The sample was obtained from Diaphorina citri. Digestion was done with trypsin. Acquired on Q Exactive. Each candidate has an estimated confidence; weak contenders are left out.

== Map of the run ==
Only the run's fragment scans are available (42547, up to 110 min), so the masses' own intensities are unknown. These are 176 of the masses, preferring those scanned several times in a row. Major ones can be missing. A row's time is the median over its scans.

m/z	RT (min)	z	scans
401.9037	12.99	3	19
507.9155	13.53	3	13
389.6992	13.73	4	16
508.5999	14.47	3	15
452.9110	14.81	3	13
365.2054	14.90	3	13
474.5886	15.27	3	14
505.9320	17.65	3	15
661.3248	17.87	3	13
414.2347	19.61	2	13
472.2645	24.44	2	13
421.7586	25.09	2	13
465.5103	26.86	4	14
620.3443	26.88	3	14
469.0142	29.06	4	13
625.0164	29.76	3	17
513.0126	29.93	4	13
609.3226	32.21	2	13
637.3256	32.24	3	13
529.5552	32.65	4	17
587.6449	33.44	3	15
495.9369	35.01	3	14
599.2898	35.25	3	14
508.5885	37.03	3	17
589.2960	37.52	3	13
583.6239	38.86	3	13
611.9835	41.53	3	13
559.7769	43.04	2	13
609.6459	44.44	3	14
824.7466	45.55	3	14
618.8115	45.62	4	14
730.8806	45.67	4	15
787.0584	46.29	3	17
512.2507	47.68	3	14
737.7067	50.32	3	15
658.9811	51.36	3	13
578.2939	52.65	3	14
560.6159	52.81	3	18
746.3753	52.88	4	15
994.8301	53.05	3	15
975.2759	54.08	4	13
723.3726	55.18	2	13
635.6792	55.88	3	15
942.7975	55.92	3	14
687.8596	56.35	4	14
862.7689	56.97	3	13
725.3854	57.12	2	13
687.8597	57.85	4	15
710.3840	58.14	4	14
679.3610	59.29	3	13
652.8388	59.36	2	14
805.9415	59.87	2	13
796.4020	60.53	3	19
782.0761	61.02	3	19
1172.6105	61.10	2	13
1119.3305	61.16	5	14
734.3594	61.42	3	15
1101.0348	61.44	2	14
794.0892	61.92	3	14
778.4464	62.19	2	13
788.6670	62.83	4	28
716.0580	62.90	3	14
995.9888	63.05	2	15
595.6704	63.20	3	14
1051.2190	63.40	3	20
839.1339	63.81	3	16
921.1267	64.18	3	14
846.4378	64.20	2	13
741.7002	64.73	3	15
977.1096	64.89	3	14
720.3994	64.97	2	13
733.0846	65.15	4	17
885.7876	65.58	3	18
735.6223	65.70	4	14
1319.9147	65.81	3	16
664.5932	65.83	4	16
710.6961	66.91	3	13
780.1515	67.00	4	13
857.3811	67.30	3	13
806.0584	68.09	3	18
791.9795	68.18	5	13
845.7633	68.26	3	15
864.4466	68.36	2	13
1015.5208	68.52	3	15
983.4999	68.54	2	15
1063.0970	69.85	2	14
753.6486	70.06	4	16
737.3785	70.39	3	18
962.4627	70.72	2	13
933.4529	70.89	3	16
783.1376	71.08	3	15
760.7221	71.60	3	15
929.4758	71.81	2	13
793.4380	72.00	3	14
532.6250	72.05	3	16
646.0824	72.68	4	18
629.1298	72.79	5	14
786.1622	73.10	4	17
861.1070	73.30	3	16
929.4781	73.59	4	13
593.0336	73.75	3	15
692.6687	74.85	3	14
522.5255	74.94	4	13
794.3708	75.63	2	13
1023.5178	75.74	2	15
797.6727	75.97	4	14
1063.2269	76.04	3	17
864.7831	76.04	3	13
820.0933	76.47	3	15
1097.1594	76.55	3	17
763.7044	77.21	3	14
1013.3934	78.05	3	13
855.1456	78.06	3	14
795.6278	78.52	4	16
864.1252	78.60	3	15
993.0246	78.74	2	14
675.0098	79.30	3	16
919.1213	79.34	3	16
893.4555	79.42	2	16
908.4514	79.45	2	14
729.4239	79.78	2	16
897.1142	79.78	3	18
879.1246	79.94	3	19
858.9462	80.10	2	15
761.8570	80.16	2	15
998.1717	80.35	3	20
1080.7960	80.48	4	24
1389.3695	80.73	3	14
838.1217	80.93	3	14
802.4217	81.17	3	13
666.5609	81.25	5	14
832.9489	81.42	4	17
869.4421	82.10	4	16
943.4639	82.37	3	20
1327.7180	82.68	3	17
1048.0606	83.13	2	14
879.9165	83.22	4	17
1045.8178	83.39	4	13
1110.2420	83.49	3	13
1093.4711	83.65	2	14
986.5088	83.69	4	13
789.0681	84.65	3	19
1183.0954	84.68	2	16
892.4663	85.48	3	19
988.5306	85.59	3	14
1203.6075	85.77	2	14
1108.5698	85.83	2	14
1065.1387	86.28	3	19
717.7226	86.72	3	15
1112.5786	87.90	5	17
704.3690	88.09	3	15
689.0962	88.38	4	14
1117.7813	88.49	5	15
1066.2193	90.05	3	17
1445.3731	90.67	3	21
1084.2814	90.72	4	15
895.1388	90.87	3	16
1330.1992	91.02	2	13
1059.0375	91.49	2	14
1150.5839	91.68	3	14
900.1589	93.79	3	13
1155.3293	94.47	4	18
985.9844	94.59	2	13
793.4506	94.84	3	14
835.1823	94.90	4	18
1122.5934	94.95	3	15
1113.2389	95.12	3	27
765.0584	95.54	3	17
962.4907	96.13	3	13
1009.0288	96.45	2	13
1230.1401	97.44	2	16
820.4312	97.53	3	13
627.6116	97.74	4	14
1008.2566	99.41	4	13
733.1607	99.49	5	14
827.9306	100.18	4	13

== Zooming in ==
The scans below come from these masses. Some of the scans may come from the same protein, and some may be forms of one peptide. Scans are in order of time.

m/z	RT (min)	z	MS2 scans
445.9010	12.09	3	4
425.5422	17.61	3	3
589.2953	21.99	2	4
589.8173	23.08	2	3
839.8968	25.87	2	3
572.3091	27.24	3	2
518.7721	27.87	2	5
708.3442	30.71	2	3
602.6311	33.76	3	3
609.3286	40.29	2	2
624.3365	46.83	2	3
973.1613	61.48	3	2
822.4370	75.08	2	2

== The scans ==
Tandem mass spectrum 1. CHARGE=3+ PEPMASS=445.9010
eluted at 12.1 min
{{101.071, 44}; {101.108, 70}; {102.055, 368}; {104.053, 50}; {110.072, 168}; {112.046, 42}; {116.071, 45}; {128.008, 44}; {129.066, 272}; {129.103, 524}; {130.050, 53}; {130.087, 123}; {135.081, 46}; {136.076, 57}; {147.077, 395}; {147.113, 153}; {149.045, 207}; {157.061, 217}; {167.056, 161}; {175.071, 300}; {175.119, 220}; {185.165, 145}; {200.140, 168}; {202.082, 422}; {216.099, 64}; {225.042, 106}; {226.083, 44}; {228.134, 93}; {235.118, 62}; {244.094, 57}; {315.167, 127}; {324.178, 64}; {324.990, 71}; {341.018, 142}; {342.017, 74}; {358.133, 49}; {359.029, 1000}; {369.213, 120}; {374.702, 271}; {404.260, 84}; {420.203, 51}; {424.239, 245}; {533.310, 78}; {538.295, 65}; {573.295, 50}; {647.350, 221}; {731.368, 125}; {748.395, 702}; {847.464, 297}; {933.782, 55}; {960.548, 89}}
Fragment matches:
| m/z | ion |
|---|---|
| 175.12 | y1 |
| 404.26 | y3 |
| 533.31 | y4 |
| 647.35 | y5 |
| 324.18 | y5++ |
| 748.40 | y6 |
| 374.70 | y6++ |
| 847.46 | y7 |
| 424.24 | y7++ |
| 960.55 | y8 |
| 175.07 | b2 |
| 731.37 | y6-NH3 |
| 157.06 | b2-H2O |
| 244.09 | b3-H2O |
| 358.13 | b4-H2O |
| 147.08 | a2 |
| 200.14 | internal-NL-CO |
| 202.08 | internal-SN |
| 216.10 | internal-TN |
| 228.13 | internal-NL |
| 315.17 | internal-SNL |
| 101.11 | imm K |
| 102.06 | imm E |
Putative peptide: SSSNLVTNETKR, very strong, 99%

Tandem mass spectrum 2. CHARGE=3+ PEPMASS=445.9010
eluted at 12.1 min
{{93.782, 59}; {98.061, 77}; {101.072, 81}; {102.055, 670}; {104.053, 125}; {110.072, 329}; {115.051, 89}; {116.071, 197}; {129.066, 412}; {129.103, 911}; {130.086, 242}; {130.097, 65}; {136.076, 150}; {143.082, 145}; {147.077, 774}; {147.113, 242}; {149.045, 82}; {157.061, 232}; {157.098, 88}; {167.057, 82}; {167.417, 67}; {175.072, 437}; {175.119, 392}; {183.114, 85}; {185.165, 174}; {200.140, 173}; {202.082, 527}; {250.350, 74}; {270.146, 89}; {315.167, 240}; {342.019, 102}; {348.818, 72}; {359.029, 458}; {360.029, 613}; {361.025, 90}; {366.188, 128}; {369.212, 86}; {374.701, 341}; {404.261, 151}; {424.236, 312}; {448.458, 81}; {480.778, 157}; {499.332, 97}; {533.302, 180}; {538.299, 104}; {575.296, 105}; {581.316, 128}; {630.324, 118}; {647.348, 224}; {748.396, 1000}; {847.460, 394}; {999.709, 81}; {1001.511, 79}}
The same precursor as scan 1 and at about the same time. Shared peaks include scan 1's y1, y3, y4, y5, y6, y6++, y7 and y7++.
Fragment matches:
| m/z | ion |
|---|---|
| 175.12 | y1 |
| 404.26 | y3 |
| 533.30 | y4 |
| 647.35 | y5 |
| 748.40 | y6 |
| 374.70 | y6++ |
| 847.46 | y7 |
| 424.24 | y7++ |
| 480.78 | y8++ |
| 581.32 | y10++ |
| 175.07 | b2 |
| 630.32 | y5-NH3 |
| 366.19 | y6-NH3++ |
| 157.06 | b2-H2O |
| 147.08 | a2 |
| 202.08 | internal-SN |
| 315.17 | internal-SNL |
| 102.06 | imm E |
Putative peptide: SSSNLVTNETKR, very strong, 99%

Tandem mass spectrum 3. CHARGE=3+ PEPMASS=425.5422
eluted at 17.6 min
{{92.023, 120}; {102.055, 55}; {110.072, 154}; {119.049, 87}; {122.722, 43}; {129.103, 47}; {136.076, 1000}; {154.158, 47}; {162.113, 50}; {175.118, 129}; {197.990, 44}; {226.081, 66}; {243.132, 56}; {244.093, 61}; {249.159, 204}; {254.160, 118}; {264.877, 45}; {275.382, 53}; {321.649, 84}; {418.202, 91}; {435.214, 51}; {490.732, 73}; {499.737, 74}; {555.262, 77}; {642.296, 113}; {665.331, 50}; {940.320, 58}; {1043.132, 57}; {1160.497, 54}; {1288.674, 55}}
Fragment matches:
| m/z | ion |
|---|---|
| 175.12 | y1 |
| 418.20 | y3 |
| 555.26 | y4 |
| 642.30 | y5 |
| 321.65 | y5++ |
| 435.21 | y7++ |
| 499.74 | y8++ |
| 490.73 | y8-H2O++ |
| 249.16 | a2 |
| 226.08 | internal-EN-H2O |
| 243.13 | internal-LE |
| 244.09 | internal-EN |
| 102.06 | imm E |
| 110.07 | imm H |
| 136.08 | imm Y |
Putative peptide: YLENLSHNER, very strong, 99%

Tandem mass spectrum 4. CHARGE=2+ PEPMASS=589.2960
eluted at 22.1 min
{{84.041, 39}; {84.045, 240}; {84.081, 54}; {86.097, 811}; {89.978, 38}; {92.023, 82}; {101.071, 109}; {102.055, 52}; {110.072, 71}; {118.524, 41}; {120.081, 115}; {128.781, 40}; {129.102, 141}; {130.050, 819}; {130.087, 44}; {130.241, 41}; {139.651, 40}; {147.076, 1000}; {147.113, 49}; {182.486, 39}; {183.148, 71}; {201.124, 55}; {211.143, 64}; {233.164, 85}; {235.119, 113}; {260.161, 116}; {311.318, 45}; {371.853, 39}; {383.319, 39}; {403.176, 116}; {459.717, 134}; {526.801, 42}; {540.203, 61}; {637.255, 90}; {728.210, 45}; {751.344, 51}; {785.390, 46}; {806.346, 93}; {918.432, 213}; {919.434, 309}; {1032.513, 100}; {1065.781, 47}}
Fragment matches: no ion series assigned
Putative peptide: unidentified

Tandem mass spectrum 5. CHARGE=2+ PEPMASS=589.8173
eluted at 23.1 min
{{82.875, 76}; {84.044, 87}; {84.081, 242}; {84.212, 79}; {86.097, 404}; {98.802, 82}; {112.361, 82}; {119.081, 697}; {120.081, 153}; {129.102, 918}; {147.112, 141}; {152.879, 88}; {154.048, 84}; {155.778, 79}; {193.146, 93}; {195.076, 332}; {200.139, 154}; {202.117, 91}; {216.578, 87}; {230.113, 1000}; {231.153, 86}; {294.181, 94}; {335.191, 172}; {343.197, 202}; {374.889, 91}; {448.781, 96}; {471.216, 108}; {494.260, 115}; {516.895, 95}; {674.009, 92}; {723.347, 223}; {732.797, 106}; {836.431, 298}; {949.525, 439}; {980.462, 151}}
Fragment matches:
| m/z | ion |
|---|---|
| 147.11 | y1 |
| 335.19 | y3 |
| 723.35 | y7 |
| 836.43 | y8 |
| 949.53 | y9 |
| 230.11 | b2 |
| 343.20 | b3 |
| 129.10 | y1-H2O |
| 202.12 | a2 |
| 84.04 | imm Q-NH3 |
| 84.08 | imm K-NH3 |
| 86.10 | imm L/I |
Putative peptide: TQLIDSSVSTK, very strong, 99%

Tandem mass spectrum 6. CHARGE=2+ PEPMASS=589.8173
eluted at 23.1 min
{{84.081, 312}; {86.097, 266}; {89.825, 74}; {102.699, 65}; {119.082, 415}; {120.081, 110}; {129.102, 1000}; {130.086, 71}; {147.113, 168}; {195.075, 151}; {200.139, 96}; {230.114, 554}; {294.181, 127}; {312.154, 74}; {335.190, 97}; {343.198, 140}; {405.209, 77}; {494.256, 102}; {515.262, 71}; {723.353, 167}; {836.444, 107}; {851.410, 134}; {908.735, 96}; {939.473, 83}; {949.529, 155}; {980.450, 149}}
Same precursor as scan 5 and at about the same time. Shared peaks include scan 5's b2, b3, y1, y3, y7, y8 and y9.
Fragment matches:
| m/z | ion |
|---|---|
| 147.11 | y1 |
| 335.19 | y3 |
| 723.35 | y7 |
| 836.44 | y8 |
| 949.53 | y9 |
| 230.11 | b2 |
| 343.20 | b3 |
| 129.10 | y1-H2O |
| 130.09 | y1-NH3 |
| 84.08 | imm K-NH3 |
| 86.10 | imm L/I |
Putative peptide: TQLIDSSVSTK, very strong, 99%

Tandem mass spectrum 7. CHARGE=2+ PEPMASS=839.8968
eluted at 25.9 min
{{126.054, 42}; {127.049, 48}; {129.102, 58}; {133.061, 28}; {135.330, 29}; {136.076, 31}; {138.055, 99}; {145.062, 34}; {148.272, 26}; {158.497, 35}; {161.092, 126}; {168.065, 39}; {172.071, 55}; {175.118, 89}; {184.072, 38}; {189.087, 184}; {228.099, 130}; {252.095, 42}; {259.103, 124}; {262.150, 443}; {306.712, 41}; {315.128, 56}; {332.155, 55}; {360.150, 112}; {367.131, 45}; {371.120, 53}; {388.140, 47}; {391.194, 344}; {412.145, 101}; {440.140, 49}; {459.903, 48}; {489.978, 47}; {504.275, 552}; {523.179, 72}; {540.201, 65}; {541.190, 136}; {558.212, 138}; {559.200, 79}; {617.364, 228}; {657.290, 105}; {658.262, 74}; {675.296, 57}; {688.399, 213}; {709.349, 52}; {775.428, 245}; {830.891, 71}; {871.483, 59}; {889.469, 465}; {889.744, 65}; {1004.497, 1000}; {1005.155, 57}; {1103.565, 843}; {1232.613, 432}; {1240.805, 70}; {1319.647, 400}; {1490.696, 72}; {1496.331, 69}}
Fragment matches:
| m/z | ion |
|---|---|
| 175.12 | y1 |
| 262.15 | y2 |
| 391.19 | y3 |
| 504.28 | y4 |
| 617.36 | y5 |
| 688.40 | y6 |
| 775.43 | y7 |
| 889.47 | y8 |
| 1004.50 | y9 |
| 1103.57 | y10 |
| 1232.61 | y11 |
| 1319.65 | y12 |
| 1490.70 | y14 |
| 189.09 | b2 |
| 360.15 | b4 |
| 675.30 | b7 |
| 228.10 | b3-H2O |
| 558.21 | b6-H2O |
| 559.20 | b6-NH3 |
| 657.29 | b7-H2O |
| 658.26 | b7-NH3 |
| 161.09 | a2 |
| 332.16 | a4 |
| 830.89 | p-H2O++ |
| 127.05 | internal-SG-H2O |
| 145.06 | internal-SG |
| 172.07 | internal-GN |
| 259.10 | internal-SGN |
Putative peptide: TSGNSEVDNSAIIESR, very strong, 99%

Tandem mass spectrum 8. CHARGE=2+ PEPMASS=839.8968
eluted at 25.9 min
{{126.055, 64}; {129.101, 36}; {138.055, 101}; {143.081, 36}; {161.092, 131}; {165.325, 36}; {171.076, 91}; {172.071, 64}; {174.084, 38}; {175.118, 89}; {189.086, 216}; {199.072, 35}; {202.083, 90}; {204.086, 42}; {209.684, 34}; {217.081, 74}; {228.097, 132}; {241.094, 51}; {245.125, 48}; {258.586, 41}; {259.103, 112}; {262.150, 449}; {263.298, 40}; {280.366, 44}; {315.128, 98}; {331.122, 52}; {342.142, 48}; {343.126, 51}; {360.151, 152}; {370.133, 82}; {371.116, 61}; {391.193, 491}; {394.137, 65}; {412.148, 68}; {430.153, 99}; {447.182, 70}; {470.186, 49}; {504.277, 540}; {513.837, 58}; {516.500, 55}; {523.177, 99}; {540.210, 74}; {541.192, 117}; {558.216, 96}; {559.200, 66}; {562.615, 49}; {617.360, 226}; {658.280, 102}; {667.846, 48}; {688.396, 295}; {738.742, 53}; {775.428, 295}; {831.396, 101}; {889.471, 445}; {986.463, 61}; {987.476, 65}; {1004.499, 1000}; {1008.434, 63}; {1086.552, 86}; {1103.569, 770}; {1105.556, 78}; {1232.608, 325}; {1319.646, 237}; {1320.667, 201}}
The same precursor as scan 7 and at about the same time. The peaks in common include that scan's y5, y6, y7, y8, y9, y10, y11 and y12.
Fragment matches:
| m/z | ion |
|---|---|
| 175.12 | y1 |
| 262.15 | y2 |
| 391.19 | y3 |
| 504.28 | y4 |
| 617.36 | y5 |
| 688.40 | y6 |
| 775.43 | y7 |
| 889.47 | y8 |
| 1004.50 | y9 |
| 1103.57 | y10 |
| 1232.61 | y11 |
| 1319.65 | y12 |
| 189.09 | b2 |
| 360.15 | b4 |
| 447.18 | b5 |
| 245.13 | y2-NH3 |
| 987.48 | y9-NH3 |
| 171.08 | b2-H2O |
| 228.10 | b3-H2O |
| 342.14 | b4-H2O |
| 343.13 | b4-NH3 |
| 430.15 | b5-NH3 |
| 558.22 | b6-H2O |
| 559.20 | b6-NH3 |
| 161.09 | a2 |
| 172.07 | internal-GN |
| 199.07 | internal-SE-H2O |
| 202.08 | internal-NS |
| 217.08 | internal-SE |
| 241.09 | internal-SGN-H2O |
| 259.10 | internal-SGN |
| 331.12 | internal-NSE |
Putative peptide: TSGNSEVDNSAIIESR, very strong, 99%

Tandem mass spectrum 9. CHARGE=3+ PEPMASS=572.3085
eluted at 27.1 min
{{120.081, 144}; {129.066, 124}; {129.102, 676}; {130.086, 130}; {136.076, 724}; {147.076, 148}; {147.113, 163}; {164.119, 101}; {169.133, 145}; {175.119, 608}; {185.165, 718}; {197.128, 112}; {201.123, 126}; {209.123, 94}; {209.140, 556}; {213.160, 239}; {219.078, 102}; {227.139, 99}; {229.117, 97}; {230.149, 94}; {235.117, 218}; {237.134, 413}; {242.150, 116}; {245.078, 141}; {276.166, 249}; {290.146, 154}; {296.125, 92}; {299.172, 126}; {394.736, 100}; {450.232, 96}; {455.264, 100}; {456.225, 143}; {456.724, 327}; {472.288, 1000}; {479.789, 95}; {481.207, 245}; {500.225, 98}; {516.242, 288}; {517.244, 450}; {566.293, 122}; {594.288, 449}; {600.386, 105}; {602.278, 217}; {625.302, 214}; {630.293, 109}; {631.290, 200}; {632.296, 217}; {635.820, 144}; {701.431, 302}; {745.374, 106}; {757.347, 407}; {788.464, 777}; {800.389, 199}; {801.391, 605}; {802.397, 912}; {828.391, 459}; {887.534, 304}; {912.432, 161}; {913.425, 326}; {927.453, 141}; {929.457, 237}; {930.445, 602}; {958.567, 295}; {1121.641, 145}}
Fragment matches:
| m/z | ion |
|---|---|
| 175.12 | y1 |
| 276.17 | y2 |
| 472.29 | y4 |
| 600.39 | y5 |
| 701.43 | y6 |
| 788.46 | y7 |
| 394.74 | y7++ |
| 887.53 | y8 |
| 958.57 | y9 |
| 479.79 | y9++ |
| 1121.64 | y10 |
| 237.13 | b2 |
| 481.21 | b4 |
| 594.29 | b5 |
| 757.35 | b6 |
| 828.39 | b7 |
| 927.45 | b8 |
| 455.26 | y4-NH3 |
| 209.14 | a2 |
| 566.29 | a5 |
| 800.39 | a7 |
| 169.13 | internal-PV-CO |
| 197.13 | internal-PV |
| 201.12 | internal-VT |
| 229.12 | internal-VE |
| 230.15 | internal-TK |
| 245.08 | internal-ED |
| 136.08 | imm Y |
Putative peptide: HVEDIYAVSTKPVTR, very strong, 99%

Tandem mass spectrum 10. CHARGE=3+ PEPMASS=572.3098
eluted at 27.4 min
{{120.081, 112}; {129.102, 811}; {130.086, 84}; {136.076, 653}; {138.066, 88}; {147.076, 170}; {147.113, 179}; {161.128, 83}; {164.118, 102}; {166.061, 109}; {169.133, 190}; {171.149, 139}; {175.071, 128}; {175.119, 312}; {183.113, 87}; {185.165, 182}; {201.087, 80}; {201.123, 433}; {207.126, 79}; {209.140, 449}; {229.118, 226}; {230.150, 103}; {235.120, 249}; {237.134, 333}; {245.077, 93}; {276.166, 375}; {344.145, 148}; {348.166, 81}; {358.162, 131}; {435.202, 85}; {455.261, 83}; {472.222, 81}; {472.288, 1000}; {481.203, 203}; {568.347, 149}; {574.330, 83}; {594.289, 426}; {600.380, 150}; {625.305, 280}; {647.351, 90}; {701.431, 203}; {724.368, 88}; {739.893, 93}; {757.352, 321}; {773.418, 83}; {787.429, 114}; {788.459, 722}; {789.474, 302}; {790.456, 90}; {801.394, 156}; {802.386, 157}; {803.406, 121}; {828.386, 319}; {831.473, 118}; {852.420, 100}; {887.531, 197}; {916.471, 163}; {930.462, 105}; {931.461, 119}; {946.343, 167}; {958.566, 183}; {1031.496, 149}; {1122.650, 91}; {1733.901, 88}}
Same precursor as scan 9 and at about the same time. Recurring here: that scan's y1, y2, y4, y5, y6, y7, y8 and y9.
Fragment matches:
| m/z | ion |
|---|---|
| 175.12 | y1 |
| 276.17 | y2 |
| 472.29 | y4 |
| 600.38 | y5 |
| 701.43 | y6 |
| 788.46 | y7 |
| 887.53 | y8 |
| 958.57 | y9 |
| 739.89 | y13++ |
| 237.13 | b2 |
| 481.20 | b4 |
| 594.29 | b5 |
| 757.35 | b6 |
| 828.39 | b7 |
| 455.26 | y4-NH3 |
| 348.17 | b3-H2O |
| 209.14 | a2 |
| 183.11 | internal-VT-H2O |
| 201.12 | internal-VT |
| 229.12 | internal-VE |
| 230.15 | internal-TK |
| 245.08 | internal-ED |
| 344.15 | internal-VED |
| 358.16 | internal-EDI |
| 136.08 | imm Y |
Putative peptide: HVEDIYAVSTKPVTR, very strong, 99%

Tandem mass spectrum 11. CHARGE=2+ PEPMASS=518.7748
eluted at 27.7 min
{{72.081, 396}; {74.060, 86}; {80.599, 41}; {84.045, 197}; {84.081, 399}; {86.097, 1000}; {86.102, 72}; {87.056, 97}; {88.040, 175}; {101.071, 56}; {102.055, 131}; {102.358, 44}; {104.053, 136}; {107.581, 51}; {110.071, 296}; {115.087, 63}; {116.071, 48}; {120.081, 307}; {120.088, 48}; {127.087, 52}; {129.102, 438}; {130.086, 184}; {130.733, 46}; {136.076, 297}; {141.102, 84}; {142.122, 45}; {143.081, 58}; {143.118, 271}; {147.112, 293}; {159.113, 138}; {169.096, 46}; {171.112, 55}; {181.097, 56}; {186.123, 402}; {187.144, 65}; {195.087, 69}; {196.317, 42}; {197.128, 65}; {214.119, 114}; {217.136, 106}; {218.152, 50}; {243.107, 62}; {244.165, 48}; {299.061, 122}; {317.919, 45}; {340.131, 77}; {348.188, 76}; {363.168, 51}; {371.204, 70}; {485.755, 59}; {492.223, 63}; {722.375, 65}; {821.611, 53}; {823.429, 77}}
Fragment matches:
| m/z | ion |
|---|---|
| 147.11 | y1 |
| 348.19 | y3 |
| 722.38 | y6 |
| 823.43 | y7 |
| 214.12 | b2 |
| 129.10 | y1-H2O |
| 130.09 | y1-NH3 |
| 87.06 | a1 |
| 186.12 | a2 |
| 363.17 | internal-TFN |
| 72.08 | imm V |
| 74.06 | imm T |
| 84.08 | imm K-NH3 |
| 86.10 | imm L/I |
| 120.08 | imm F |
Putative peptide: NVTFNISNK, weak, 55%

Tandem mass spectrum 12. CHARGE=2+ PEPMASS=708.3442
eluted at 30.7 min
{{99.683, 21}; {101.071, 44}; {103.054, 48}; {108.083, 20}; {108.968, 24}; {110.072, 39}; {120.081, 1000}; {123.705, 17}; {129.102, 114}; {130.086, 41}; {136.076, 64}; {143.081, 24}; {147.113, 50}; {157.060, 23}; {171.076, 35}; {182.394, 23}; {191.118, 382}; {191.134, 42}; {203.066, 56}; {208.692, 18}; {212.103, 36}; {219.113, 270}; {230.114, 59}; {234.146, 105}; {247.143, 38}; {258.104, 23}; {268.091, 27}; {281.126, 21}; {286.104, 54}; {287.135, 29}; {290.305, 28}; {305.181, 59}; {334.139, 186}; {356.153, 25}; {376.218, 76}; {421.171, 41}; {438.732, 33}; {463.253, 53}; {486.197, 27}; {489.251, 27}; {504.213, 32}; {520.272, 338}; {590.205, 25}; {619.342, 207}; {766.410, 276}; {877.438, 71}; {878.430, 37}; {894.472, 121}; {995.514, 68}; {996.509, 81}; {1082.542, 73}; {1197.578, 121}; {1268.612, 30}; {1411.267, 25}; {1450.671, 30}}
Fragment matches:
| m/z | ion |
|---|---|
| 147.11 | y1 |
| 234.15 | y2 |
| 305.18 | y3 |
| 376.22 | y4 |
| 463.25 | y5 |
| 520.27 | y6 |
| 619.34 | y7 |
| 766.41 | y8 |
| 894.47 | y9 |
| 995.51 | y10 |
| 1082.54 | y11 |
| 1197.58 | y12 |
| 1268.61 | y13 |
| 219.11 | b2 |
| 334.14 | b3 |
| 421.17 | b4 |
| 129.10 | y1-H2O |
| 130.09 | y1-NH3 |
| 877.44 | y9-NH3 |
| 438.73 | y9-H2O++ |
| 489.25 | y10-H2O++ |
| 504.21 | b5-H2O |
| 191.12 | a2 |
| 143.08 | internal-AA |
| 203.07 | internal-DS |
| 212.10 | internal-TQ-H2O |
| 230.11 | internal-TQ |
| 247.14 | internal-FV |
| 287.14 | internal-GSAA |
| 101.07 | imm Q |
| 120.08 | imm F |
| 996.51 | y10 isotope |
Putative peptide: FADSTQFVGSAASK, very strong, 99%

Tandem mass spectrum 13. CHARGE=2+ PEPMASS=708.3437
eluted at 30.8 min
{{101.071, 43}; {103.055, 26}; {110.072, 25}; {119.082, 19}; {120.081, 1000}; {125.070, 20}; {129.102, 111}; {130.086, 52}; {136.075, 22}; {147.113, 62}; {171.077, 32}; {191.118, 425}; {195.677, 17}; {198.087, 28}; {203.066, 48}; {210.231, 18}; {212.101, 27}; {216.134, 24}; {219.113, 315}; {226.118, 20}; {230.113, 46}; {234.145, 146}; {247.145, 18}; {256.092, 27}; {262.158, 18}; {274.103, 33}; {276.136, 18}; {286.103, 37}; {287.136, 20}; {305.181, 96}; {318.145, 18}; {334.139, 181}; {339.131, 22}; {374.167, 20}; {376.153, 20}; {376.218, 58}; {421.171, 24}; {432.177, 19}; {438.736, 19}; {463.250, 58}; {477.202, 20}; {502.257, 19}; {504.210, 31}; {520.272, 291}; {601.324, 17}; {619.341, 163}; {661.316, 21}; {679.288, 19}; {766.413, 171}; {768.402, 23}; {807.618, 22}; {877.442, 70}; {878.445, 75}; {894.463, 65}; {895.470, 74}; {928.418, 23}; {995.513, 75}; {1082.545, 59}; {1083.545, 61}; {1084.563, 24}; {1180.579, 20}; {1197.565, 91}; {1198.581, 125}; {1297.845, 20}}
The same precursor as scan 12 and at about the same time. The peaks in common include scan 12's y5, y6, y7, y8, y9, y10, y11 and y12.
Fragment matches:
| m/z | ion |
|---|---|
| 147.11 | y1 |
| 234.15 | y2 |
| 305.18 | y3 |
| 376.22 | y4 |
| 463.25 | y5 |
| 520.27 | y6 |
| 619.34 | y7 |
| 766.41 | y8 |
| 894.46 | y9 |
| 995.51 | y10 |
| 1082.55 | y11 |
| 1197.57 | y12 |
| 219.11 | b2 |
| 334.14 | b3 |
| 421.17 | b4 |
| 129.10 | y1-H2O |
| 130.09 | y1-NH3 |
| 216.13 | y2-H2O |
| 502.26 | y6-H2O |
| 601.32 | y7-H2O |
| 877.44 | y9-NH3 |
| 438.74 | y9-H2O++ |
| 504.21 | b5-H2O |
| 191.12 | a2 |
| 203.07 | internal-DS |
| 212.10 | internal-TQ-H2O |
| 230.11 | internal-TQ |
| 247.15 | internal-FV |
| 256.09 | internal-ADS-H2O |
| 274.10 | internal-ADS |
| 276.14 | internal-QF |
| 287.14 | internal-GSAA |
| 101.07 | imm Q |
| 120.08 | imm F |
| 878.45 | y9-NH3 isotope |
| 895.47 | y9 isotope |
| 1083.55 | y11 isotope |
Putative peptide: FADSTQFVGSAASK, very strong, 99%

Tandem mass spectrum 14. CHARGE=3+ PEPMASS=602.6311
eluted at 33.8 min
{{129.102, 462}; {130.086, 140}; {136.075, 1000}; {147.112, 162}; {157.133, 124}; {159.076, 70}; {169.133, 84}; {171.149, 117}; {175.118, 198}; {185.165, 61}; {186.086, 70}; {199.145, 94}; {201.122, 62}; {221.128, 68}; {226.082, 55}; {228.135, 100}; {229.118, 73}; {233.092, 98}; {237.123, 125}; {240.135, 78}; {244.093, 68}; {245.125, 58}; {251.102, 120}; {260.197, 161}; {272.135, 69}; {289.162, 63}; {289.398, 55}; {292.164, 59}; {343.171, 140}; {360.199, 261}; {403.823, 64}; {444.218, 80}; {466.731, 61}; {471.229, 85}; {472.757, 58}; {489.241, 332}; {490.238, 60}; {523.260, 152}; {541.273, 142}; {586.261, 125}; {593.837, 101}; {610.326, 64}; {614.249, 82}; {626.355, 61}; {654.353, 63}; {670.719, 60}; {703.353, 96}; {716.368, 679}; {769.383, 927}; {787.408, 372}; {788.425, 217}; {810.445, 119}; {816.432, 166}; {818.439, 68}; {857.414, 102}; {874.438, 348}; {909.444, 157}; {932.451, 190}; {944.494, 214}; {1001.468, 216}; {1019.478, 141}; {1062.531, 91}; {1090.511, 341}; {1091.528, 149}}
Fragment matches:
| m/z | ion |
|---|---|
| 175.12 | y1 |
| 289.16 | y2 |
| 360.20 | y3 |
| 489.24 | y4 |
| 245.13 | y4++ |
| 716.37 | y6 |
| 787.41 | y7 |
| 874.44 | y8 |
| 343.17 | b3 |
| 541.27 | b5 |
| 654.35 | b6 |
| 769.38 | b7 |
| 932.45 | b8 |
| 466.73 | b8++ |
| 1019.48 | b9 |
| 1090.51 | b10 |
| 272.14 | y2-NH3 |
| 471.23 | y4-H2O |
| 586.26 | y5-NH3 |
| 857.41 | y8-NH3 |
| 523.26 | b5-H2O |
| 1001.47 | b9-H2O |
| 159.08 | internal-SA |
| 186.09 | internal-AN |
| 201.12 | internal-LD-CO |
| 226.08 | internal-NE-H2O |
| 228.14 | internal-LN |
| 229.12 | internal-LD |
| 233.09 | internal-YS-H2O |
| 244.09 | internal-NE |
| 251.10 | internal-YS |
| 136.08 | imm Y |
Putative peptide: GREPTLDYSALNEANR, very strong, 99%

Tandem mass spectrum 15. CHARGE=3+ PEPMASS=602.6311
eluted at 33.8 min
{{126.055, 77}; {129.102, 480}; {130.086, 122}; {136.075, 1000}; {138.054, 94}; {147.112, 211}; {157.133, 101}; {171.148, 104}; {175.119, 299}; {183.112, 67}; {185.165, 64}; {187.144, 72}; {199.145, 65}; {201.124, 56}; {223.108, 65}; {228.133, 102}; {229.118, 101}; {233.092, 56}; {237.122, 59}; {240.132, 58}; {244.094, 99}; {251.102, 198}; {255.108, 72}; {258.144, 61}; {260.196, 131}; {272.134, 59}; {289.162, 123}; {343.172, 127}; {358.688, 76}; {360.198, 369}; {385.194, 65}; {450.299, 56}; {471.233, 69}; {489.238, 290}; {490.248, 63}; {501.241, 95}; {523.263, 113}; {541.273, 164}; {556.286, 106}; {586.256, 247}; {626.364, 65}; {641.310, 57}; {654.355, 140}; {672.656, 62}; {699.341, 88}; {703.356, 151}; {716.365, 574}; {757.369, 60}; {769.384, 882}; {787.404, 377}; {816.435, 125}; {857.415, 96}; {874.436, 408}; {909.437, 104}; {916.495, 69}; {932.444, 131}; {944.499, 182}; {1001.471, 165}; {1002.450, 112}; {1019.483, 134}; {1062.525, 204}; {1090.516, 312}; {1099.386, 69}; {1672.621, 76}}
Same precursor as scan 14 and at about the same time. Shared peaks include scan 14's b10, y1, y2, y3, y4, y6, y7 and y8.
Fragment matches:
| m/z | ion |
|---|---|
| 175.12 | y1 |
| 289.16 | y2 |
| 360.20 | y3 |
| 489.24 | y4 |
| 716.37 | y6 |
| 358.69 | y6++ |
| 787.40 | y7 |
| 874.44 | y8 |
| 343.17 | b3 |
| 541.27 | b5 |
| 654.36 | b6 |
| 769.38 | b7 |
| 385.19 | b7++ |
| 932.44 | b8 |
| 1019.48 | b9 |
| 1090.52 | b10 |
| 272.13 | y2-NH3 |
| 471.23 | y4-H2O |
| 586.26 | y5-NH3 |
| 699.34 | y6-NH3 |
| 857.42 | y8-NH3 |
| 523.26 | b5-H2O |
| 1001.47 | b9-H2O |
| 1002.45 | b9-NH3 |
| 501.24 | b9-H2O++ |
| 626.36 | a6 |
| 1062.53 | a10 |
| 201.12 | internal-LD-CO |
| 223.11 | internal-YS-CO |
| 228.13 | internal-LN |
| 229.12 | internal-LD |
| 233.09 | internal-YS-H2O |
| 244.09 | internal-NE |
| 251.10 | internal-YS |
| 136.08 | imm Y |
Putative peptide: GREPTLDYSALNEANR, very strong, 99%

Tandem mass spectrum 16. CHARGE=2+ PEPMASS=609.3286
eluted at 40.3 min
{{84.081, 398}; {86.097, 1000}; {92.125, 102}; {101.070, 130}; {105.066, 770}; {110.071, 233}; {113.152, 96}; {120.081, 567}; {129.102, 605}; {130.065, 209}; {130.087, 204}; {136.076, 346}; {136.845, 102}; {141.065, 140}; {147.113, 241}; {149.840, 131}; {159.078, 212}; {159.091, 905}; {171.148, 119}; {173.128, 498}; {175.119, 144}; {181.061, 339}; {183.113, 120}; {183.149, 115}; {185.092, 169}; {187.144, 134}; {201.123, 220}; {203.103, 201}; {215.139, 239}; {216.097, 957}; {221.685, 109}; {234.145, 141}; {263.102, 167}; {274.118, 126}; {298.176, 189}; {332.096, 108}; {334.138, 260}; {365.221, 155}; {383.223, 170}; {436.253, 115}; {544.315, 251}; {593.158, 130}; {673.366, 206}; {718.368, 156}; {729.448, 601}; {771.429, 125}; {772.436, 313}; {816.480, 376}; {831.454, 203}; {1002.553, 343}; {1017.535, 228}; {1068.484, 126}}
Fragment matches:
| m/z | ion |
|---|---|
| 147.11 | y1 |
| 234.15 | y2 |
| 729.45 | y7 |
| 816.48 | y8 |
| 1002.55 | y9 |
| 216.10 | b2 |
| 129.10 | y1-H2O |
| 130.09 | y1-NH3 |
| 84.08 | imm K-NH3 |
| 86.10 | imm L/I |
| 101.07 | imm Q |
| 159.09 | imm W |
Putative peptide: SQWSPALTISK, moderate, 80%

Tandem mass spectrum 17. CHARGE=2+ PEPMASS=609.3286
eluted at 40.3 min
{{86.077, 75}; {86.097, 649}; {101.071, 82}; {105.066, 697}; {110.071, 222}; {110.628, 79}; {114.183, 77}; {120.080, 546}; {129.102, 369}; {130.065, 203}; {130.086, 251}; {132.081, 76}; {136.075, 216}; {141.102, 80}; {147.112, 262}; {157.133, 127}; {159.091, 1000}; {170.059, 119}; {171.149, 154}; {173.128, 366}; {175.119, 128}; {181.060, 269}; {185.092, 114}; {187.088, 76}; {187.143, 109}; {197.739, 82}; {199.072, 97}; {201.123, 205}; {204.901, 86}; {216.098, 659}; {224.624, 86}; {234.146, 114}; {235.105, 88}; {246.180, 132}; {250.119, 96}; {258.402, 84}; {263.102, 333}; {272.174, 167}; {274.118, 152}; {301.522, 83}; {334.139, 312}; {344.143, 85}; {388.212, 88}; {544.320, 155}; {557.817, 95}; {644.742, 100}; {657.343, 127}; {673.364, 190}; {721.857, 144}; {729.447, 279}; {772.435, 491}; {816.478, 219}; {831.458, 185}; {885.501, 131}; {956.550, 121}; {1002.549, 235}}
Fragment matches:
| m/z | ion |
|---|---|
| 147.11 | y1 |
| 234.15 | y2 |
| 729.45 | y7 |
| 816.48 | y8 |
| 1002.55 | y9 |
| 216.10 | b2 |
| 129.10 | y1-H2O |
| 130.09 | y1-NH3 |
| 272.17 | y5-H2O++ |
| 199.07 | b2-NH3 |
| 86.10 | imm L/I |
| 101.07 | imm Q |
| 159.09 | imm W |
Putative peptide: SQWSPALTISK, moderate, 75%

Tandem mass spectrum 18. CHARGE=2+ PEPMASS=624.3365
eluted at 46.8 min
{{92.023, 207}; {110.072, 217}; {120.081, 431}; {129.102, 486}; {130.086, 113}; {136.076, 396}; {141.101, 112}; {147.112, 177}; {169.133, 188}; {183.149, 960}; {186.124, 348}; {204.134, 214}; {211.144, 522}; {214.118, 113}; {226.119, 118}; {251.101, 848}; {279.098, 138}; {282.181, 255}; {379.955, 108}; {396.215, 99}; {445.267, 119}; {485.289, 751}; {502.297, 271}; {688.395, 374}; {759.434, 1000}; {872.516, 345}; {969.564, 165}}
Fragment matches:
| m/z | ion |
|---|---|
| 147.11 | y1 |
| 204.13 | y2 |
| 502.30 | y5 |
| 688.40 | y7 |
| 759.43 | y8 |
| 872.52 | y9 |
| 969.56 | y10 |
| 485.29 | y10++ |
| 279.10 | b2 |
| 129.10 | y1-H2O |
| 130.09 | y1-NH3 |
| 186.12 | y2-H2O |
| 251.10 | a2 |
| 183.15 | internal-PL-CO |
| 211.14 | internal-PL |
| 282.18 | internal-PLA |
| 136.08 | imm Y |
Putative peptide: DYPLASVGQLGK, very strong, 99%

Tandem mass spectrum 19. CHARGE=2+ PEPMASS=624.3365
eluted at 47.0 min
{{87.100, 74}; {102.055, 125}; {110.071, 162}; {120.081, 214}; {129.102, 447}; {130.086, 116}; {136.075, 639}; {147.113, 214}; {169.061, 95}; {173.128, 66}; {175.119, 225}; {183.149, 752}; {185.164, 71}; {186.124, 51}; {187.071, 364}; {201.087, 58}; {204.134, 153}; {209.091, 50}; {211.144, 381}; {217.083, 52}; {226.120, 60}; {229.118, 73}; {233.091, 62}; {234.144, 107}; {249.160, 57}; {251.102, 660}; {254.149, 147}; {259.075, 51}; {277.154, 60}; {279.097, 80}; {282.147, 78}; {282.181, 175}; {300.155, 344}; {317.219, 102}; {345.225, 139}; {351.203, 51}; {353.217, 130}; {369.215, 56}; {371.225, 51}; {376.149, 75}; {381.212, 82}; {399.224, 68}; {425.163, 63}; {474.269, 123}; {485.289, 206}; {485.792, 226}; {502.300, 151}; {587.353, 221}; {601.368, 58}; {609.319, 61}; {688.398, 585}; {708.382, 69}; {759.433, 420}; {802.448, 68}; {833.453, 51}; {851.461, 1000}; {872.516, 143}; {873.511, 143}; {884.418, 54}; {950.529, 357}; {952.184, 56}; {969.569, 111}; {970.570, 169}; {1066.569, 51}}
The same precursor as scan 18 and at about the same time. Recurring here: scan 18's y1, y2, y5, y7, y8, y9, y10 and y10++.
Fragment matches:
| m/z | ion |
|---|---|
| 147.11 | y1 |
| 204.13 | y2 |
| 317.22 | y3 |
| 502.30 | y5 |
| 601.37 | y6 |
| 688.40 | y7 |
| 759.43 | y8 |
| 872.52 | y9 |
| 969.57 | y10 |
| 485.29 | y10++ |
| 279.10 | b2 |
| 376.15 | b3 |
| 129.10 | y1-H2O |
| 130.09 | y1-NH3 |
| 186.12 | y2-H2O |
| 251.10 | a2 |
| 282.18 | internal-PLA |
| 369.22 | internal-PLAS |
| 371.23 | internal-LASV |
| 136.08 | imm Y |
| 485.79 | y10++ isotope |
Putative peptide: DYPLASVGQLGK, very strong, 99%

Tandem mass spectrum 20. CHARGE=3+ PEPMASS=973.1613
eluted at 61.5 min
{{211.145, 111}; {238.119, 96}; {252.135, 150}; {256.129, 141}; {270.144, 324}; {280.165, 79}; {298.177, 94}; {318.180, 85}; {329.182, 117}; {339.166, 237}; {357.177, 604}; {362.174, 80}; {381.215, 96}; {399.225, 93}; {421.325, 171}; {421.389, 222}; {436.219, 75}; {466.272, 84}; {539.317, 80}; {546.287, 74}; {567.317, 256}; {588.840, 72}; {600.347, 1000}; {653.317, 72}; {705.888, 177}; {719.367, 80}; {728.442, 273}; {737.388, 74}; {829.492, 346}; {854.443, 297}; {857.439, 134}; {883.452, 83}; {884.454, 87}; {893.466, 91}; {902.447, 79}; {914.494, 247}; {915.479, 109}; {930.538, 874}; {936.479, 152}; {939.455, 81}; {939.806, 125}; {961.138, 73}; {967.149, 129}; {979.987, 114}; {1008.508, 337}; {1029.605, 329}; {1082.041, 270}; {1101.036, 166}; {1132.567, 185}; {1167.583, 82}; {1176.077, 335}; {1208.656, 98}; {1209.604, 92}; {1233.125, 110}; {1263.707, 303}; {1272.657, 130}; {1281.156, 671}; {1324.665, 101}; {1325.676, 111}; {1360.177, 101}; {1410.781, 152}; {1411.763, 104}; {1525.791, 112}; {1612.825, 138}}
Fragment matches:
| m/z | ion |
|---|---|
| 600.35 | y5 |
| 728.44 | y6 |
| 829.49 | y7 |
| 930.54 | y8 |
| 1029.61 | y9 |
| 588.84 | y10++ |
| 1263.71 | y11 |
| 1410.78 | y12 |
| 705.89 | y12++ |
| 1525.79 | y13 |
| 1612.83 | y14 |
| 857.44 | y15++ |
| 936.48 | y17++ |
| 979.99 | y18++ |
| 1008.51 | y19++ |
| 1082.04 | y20++ |
| 1132.57 | y21++ |
| 1176.08 | y22++ |
| 1281.16 | y24++ |
| 1324.67 | y25++ |
| 1360.18 | y26++ |
| 270.14 | b3 |
| 357.18 | b4 |
| 567.32 | b6 |
| 902.45 | b9 |
| 1167.58 | y22-NH3++ |
| 1272.66 | y24-NH3++ |
| 252.14 | b3-H2O |
| 339.17 | b4-H2O |
| 436.22 | b5-H2O |
| 737.39 | b8-H2O |
| 884.45 | b9-H2O |
| 329.18 | a4 |
| 539.32 | a6 |
| 967.15 | p-H2O+++ |
| 211.15 | internal-PL |
| 238.12 | internal-PAS-H2O |
| 256.13 | internal-PAS |
| 280.17 | internal-SPL-H2O |
| 298.18 | internal-SPL |
| 399.23 | internal-PLST |
Putative peptide: TPASPLSTFGSSATSDFSFVTTKPTQVR, very strong, 99%

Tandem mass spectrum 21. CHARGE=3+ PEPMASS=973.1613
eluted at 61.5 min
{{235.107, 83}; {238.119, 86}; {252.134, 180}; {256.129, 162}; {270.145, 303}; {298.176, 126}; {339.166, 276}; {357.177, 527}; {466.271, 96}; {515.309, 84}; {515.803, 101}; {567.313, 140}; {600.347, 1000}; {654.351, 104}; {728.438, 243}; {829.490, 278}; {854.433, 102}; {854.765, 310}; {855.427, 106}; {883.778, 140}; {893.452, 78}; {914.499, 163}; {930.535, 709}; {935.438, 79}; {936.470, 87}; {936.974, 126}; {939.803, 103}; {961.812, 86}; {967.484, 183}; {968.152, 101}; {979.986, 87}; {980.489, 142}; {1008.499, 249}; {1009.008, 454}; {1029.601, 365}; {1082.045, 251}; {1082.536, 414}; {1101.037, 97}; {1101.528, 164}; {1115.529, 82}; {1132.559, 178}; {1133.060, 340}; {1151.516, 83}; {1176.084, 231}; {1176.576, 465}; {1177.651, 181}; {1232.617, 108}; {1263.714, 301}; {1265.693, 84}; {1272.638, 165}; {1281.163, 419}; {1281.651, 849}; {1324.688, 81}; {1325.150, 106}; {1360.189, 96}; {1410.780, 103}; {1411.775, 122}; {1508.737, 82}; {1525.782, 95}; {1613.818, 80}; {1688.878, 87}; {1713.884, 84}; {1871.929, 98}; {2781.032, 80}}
Same precursor as scan 20 and at about the same time. Recurring here: that scan's y18++, y19++, y20++, y21++, y22++, y24++, y25++ and y26++.
Fragment matches:
| m/z | ion |
|---|---|
| 600.35 | y5 |
| 728.44 | y6 |
| 829.49 | y7 |
| 930.54 | y8 |
| 1029.60 | y9 |
| 515.31 | y9++ |
| 1263.71 | y11 |
| 1410.78 | y12 |
| 1525.78 | y13 |
| 1713.88 | y15 |
| 1871.93 | y17 |
| 936.47 | y17++ |
| 979.99 | y18++ |
| 1008.50 | y19++ |
| 1082.05 | y20++ |
| 1132.56 | y21++ |
| 1176.08 | y22++ |
| 1232.62 | y23++ |
| 1281.16 | y24++ |
| 1324.69 | y25++ |
| 1360.19 | y26++ |
| 270.15 | b3 |
| 357.18 | b4 |
| 567.31 | b6 |
| 654.35 | b7 |
| 1272.64 | y24-NH3++ |
| 252.13 | b3-H2O |
| 339.17 | b4-H2O |
| 1115.53 | b12-H2O |
| 967.48 | p-NH3+++ |
| 235.11 | internal-FS |
| 238.12 | internal-PAS-H2O |
| 256.13 | internal-PAS |
| 298.18 | internal-SPL |
| 936.97 | y17++ isotope |
| 980.49 | y18++ isotope |
| 1009.01 | y19++ isotope |
| 1133.06 | y21++ isotope |
| 1176.58 | y22++ isotope |
| 1411.78 | y12 isotope |
Putative peptide: TPASPLSTFGSSATSDFSFVTTKPTQVR, very strong, 99%

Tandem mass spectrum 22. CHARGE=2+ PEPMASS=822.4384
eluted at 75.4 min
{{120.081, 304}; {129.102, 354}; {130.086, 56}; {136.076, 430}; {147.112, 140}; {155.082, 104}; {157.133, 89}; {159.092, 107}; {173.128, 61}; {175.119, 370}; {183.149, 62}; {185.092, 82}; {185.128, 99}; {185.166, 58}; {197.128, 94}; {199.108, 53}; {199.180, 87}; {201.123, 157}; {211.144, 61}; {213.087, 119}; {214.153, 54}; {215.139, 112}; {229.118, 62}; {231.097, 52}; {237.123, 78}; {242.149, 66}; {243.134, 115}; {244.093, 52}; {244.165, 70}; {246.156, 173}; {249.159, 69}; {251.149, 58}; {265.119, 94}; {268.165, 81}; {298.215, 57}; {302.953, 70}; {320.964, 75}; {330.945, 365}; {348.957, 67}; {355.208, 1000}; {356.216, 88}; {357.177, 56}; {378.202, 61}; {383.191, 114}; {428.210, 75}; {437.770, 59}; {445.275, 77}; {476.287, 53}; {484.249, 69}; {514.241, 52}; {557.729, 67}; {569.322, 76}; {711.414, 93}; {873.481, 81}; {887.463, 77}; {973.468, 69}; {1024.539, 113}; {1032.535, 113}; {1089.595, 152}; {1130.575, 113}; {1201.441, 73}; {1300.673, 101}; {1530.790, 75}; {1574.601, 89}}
Fragment matches: no ion series assigned
Putative peptide: no reliable match

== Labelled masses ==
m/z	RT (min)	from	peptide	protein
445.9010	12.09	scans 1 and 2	SSSNLVTNETKR	Uncharacterized protein LOC103506515 (A0A3Q0IRV1)
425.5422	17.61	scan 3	YLENLSHNER	Uncharacterized protein LOC103506515 (A0A3Q0IRV1)
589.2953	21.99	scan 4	unassigned	-
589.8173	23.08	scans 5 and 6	TQLIDSSVSTK	Uncharacterized protein LOC103506515 (A0A3Q0IRV1)
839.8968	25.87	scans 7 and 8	TSGNSEVDNSAIIESR	Uncharacterized protein LOC103506515 (A0A3Q0IRV1)
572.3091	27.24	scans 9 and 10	HVEDIYAVSTKPVTR	Uncharacterized protein LOC103506515 (A0A3Q0IRV1)
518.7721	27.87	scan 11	NVTFNISNK (uncertain)	Uncharacterized protein LOC103506515 (A0A3Q0IRV1), if the peptide is right
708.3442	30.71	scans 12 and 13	FADSTQFVGSAASK	Uncharacterized protein LOC103506515 (A0A3Q0IRV1)
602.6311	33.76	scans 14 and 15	GREPTLDYSALNEANR	Uncharacterized protein LOC103506515 (A0A3Q0IRV1)
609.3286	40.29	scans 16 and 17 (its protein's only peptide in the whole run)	SQWSPALTISK (uncertain)	Ubiquitin-conjugating enzyme E2-17 kDa (A0A3Q0ITA8), if the peptide is right (rests on one peptide)
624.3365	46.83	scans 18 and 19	DYPLASVGQLGK	Uncharacterized protein LOC103506515 (A0A3Q0IRV1)
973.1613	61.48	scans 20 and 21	TPASPLSTFGSSATSDFSFVTTKPTQVR	Uncharacterized protein LOC103506515 (A0A3Q0IRV1)
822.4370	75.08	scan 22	unassigned	-

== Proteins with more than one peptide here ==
- Scans 1, 2, 3, 5, 6, 7, 8, 9, 10, 12, 13, 14, 15, 18, 19, 20 and 21: 9 peptides of Uncharacterized protein LOC103506515 (LOC103506515, A0A3Q0IRV1). These scans cover residues 66-93, 105-120, 315-342, 346-357, 580-604, 678-688 and 700-713 of its 758 residues. Scan 11 may belong here too.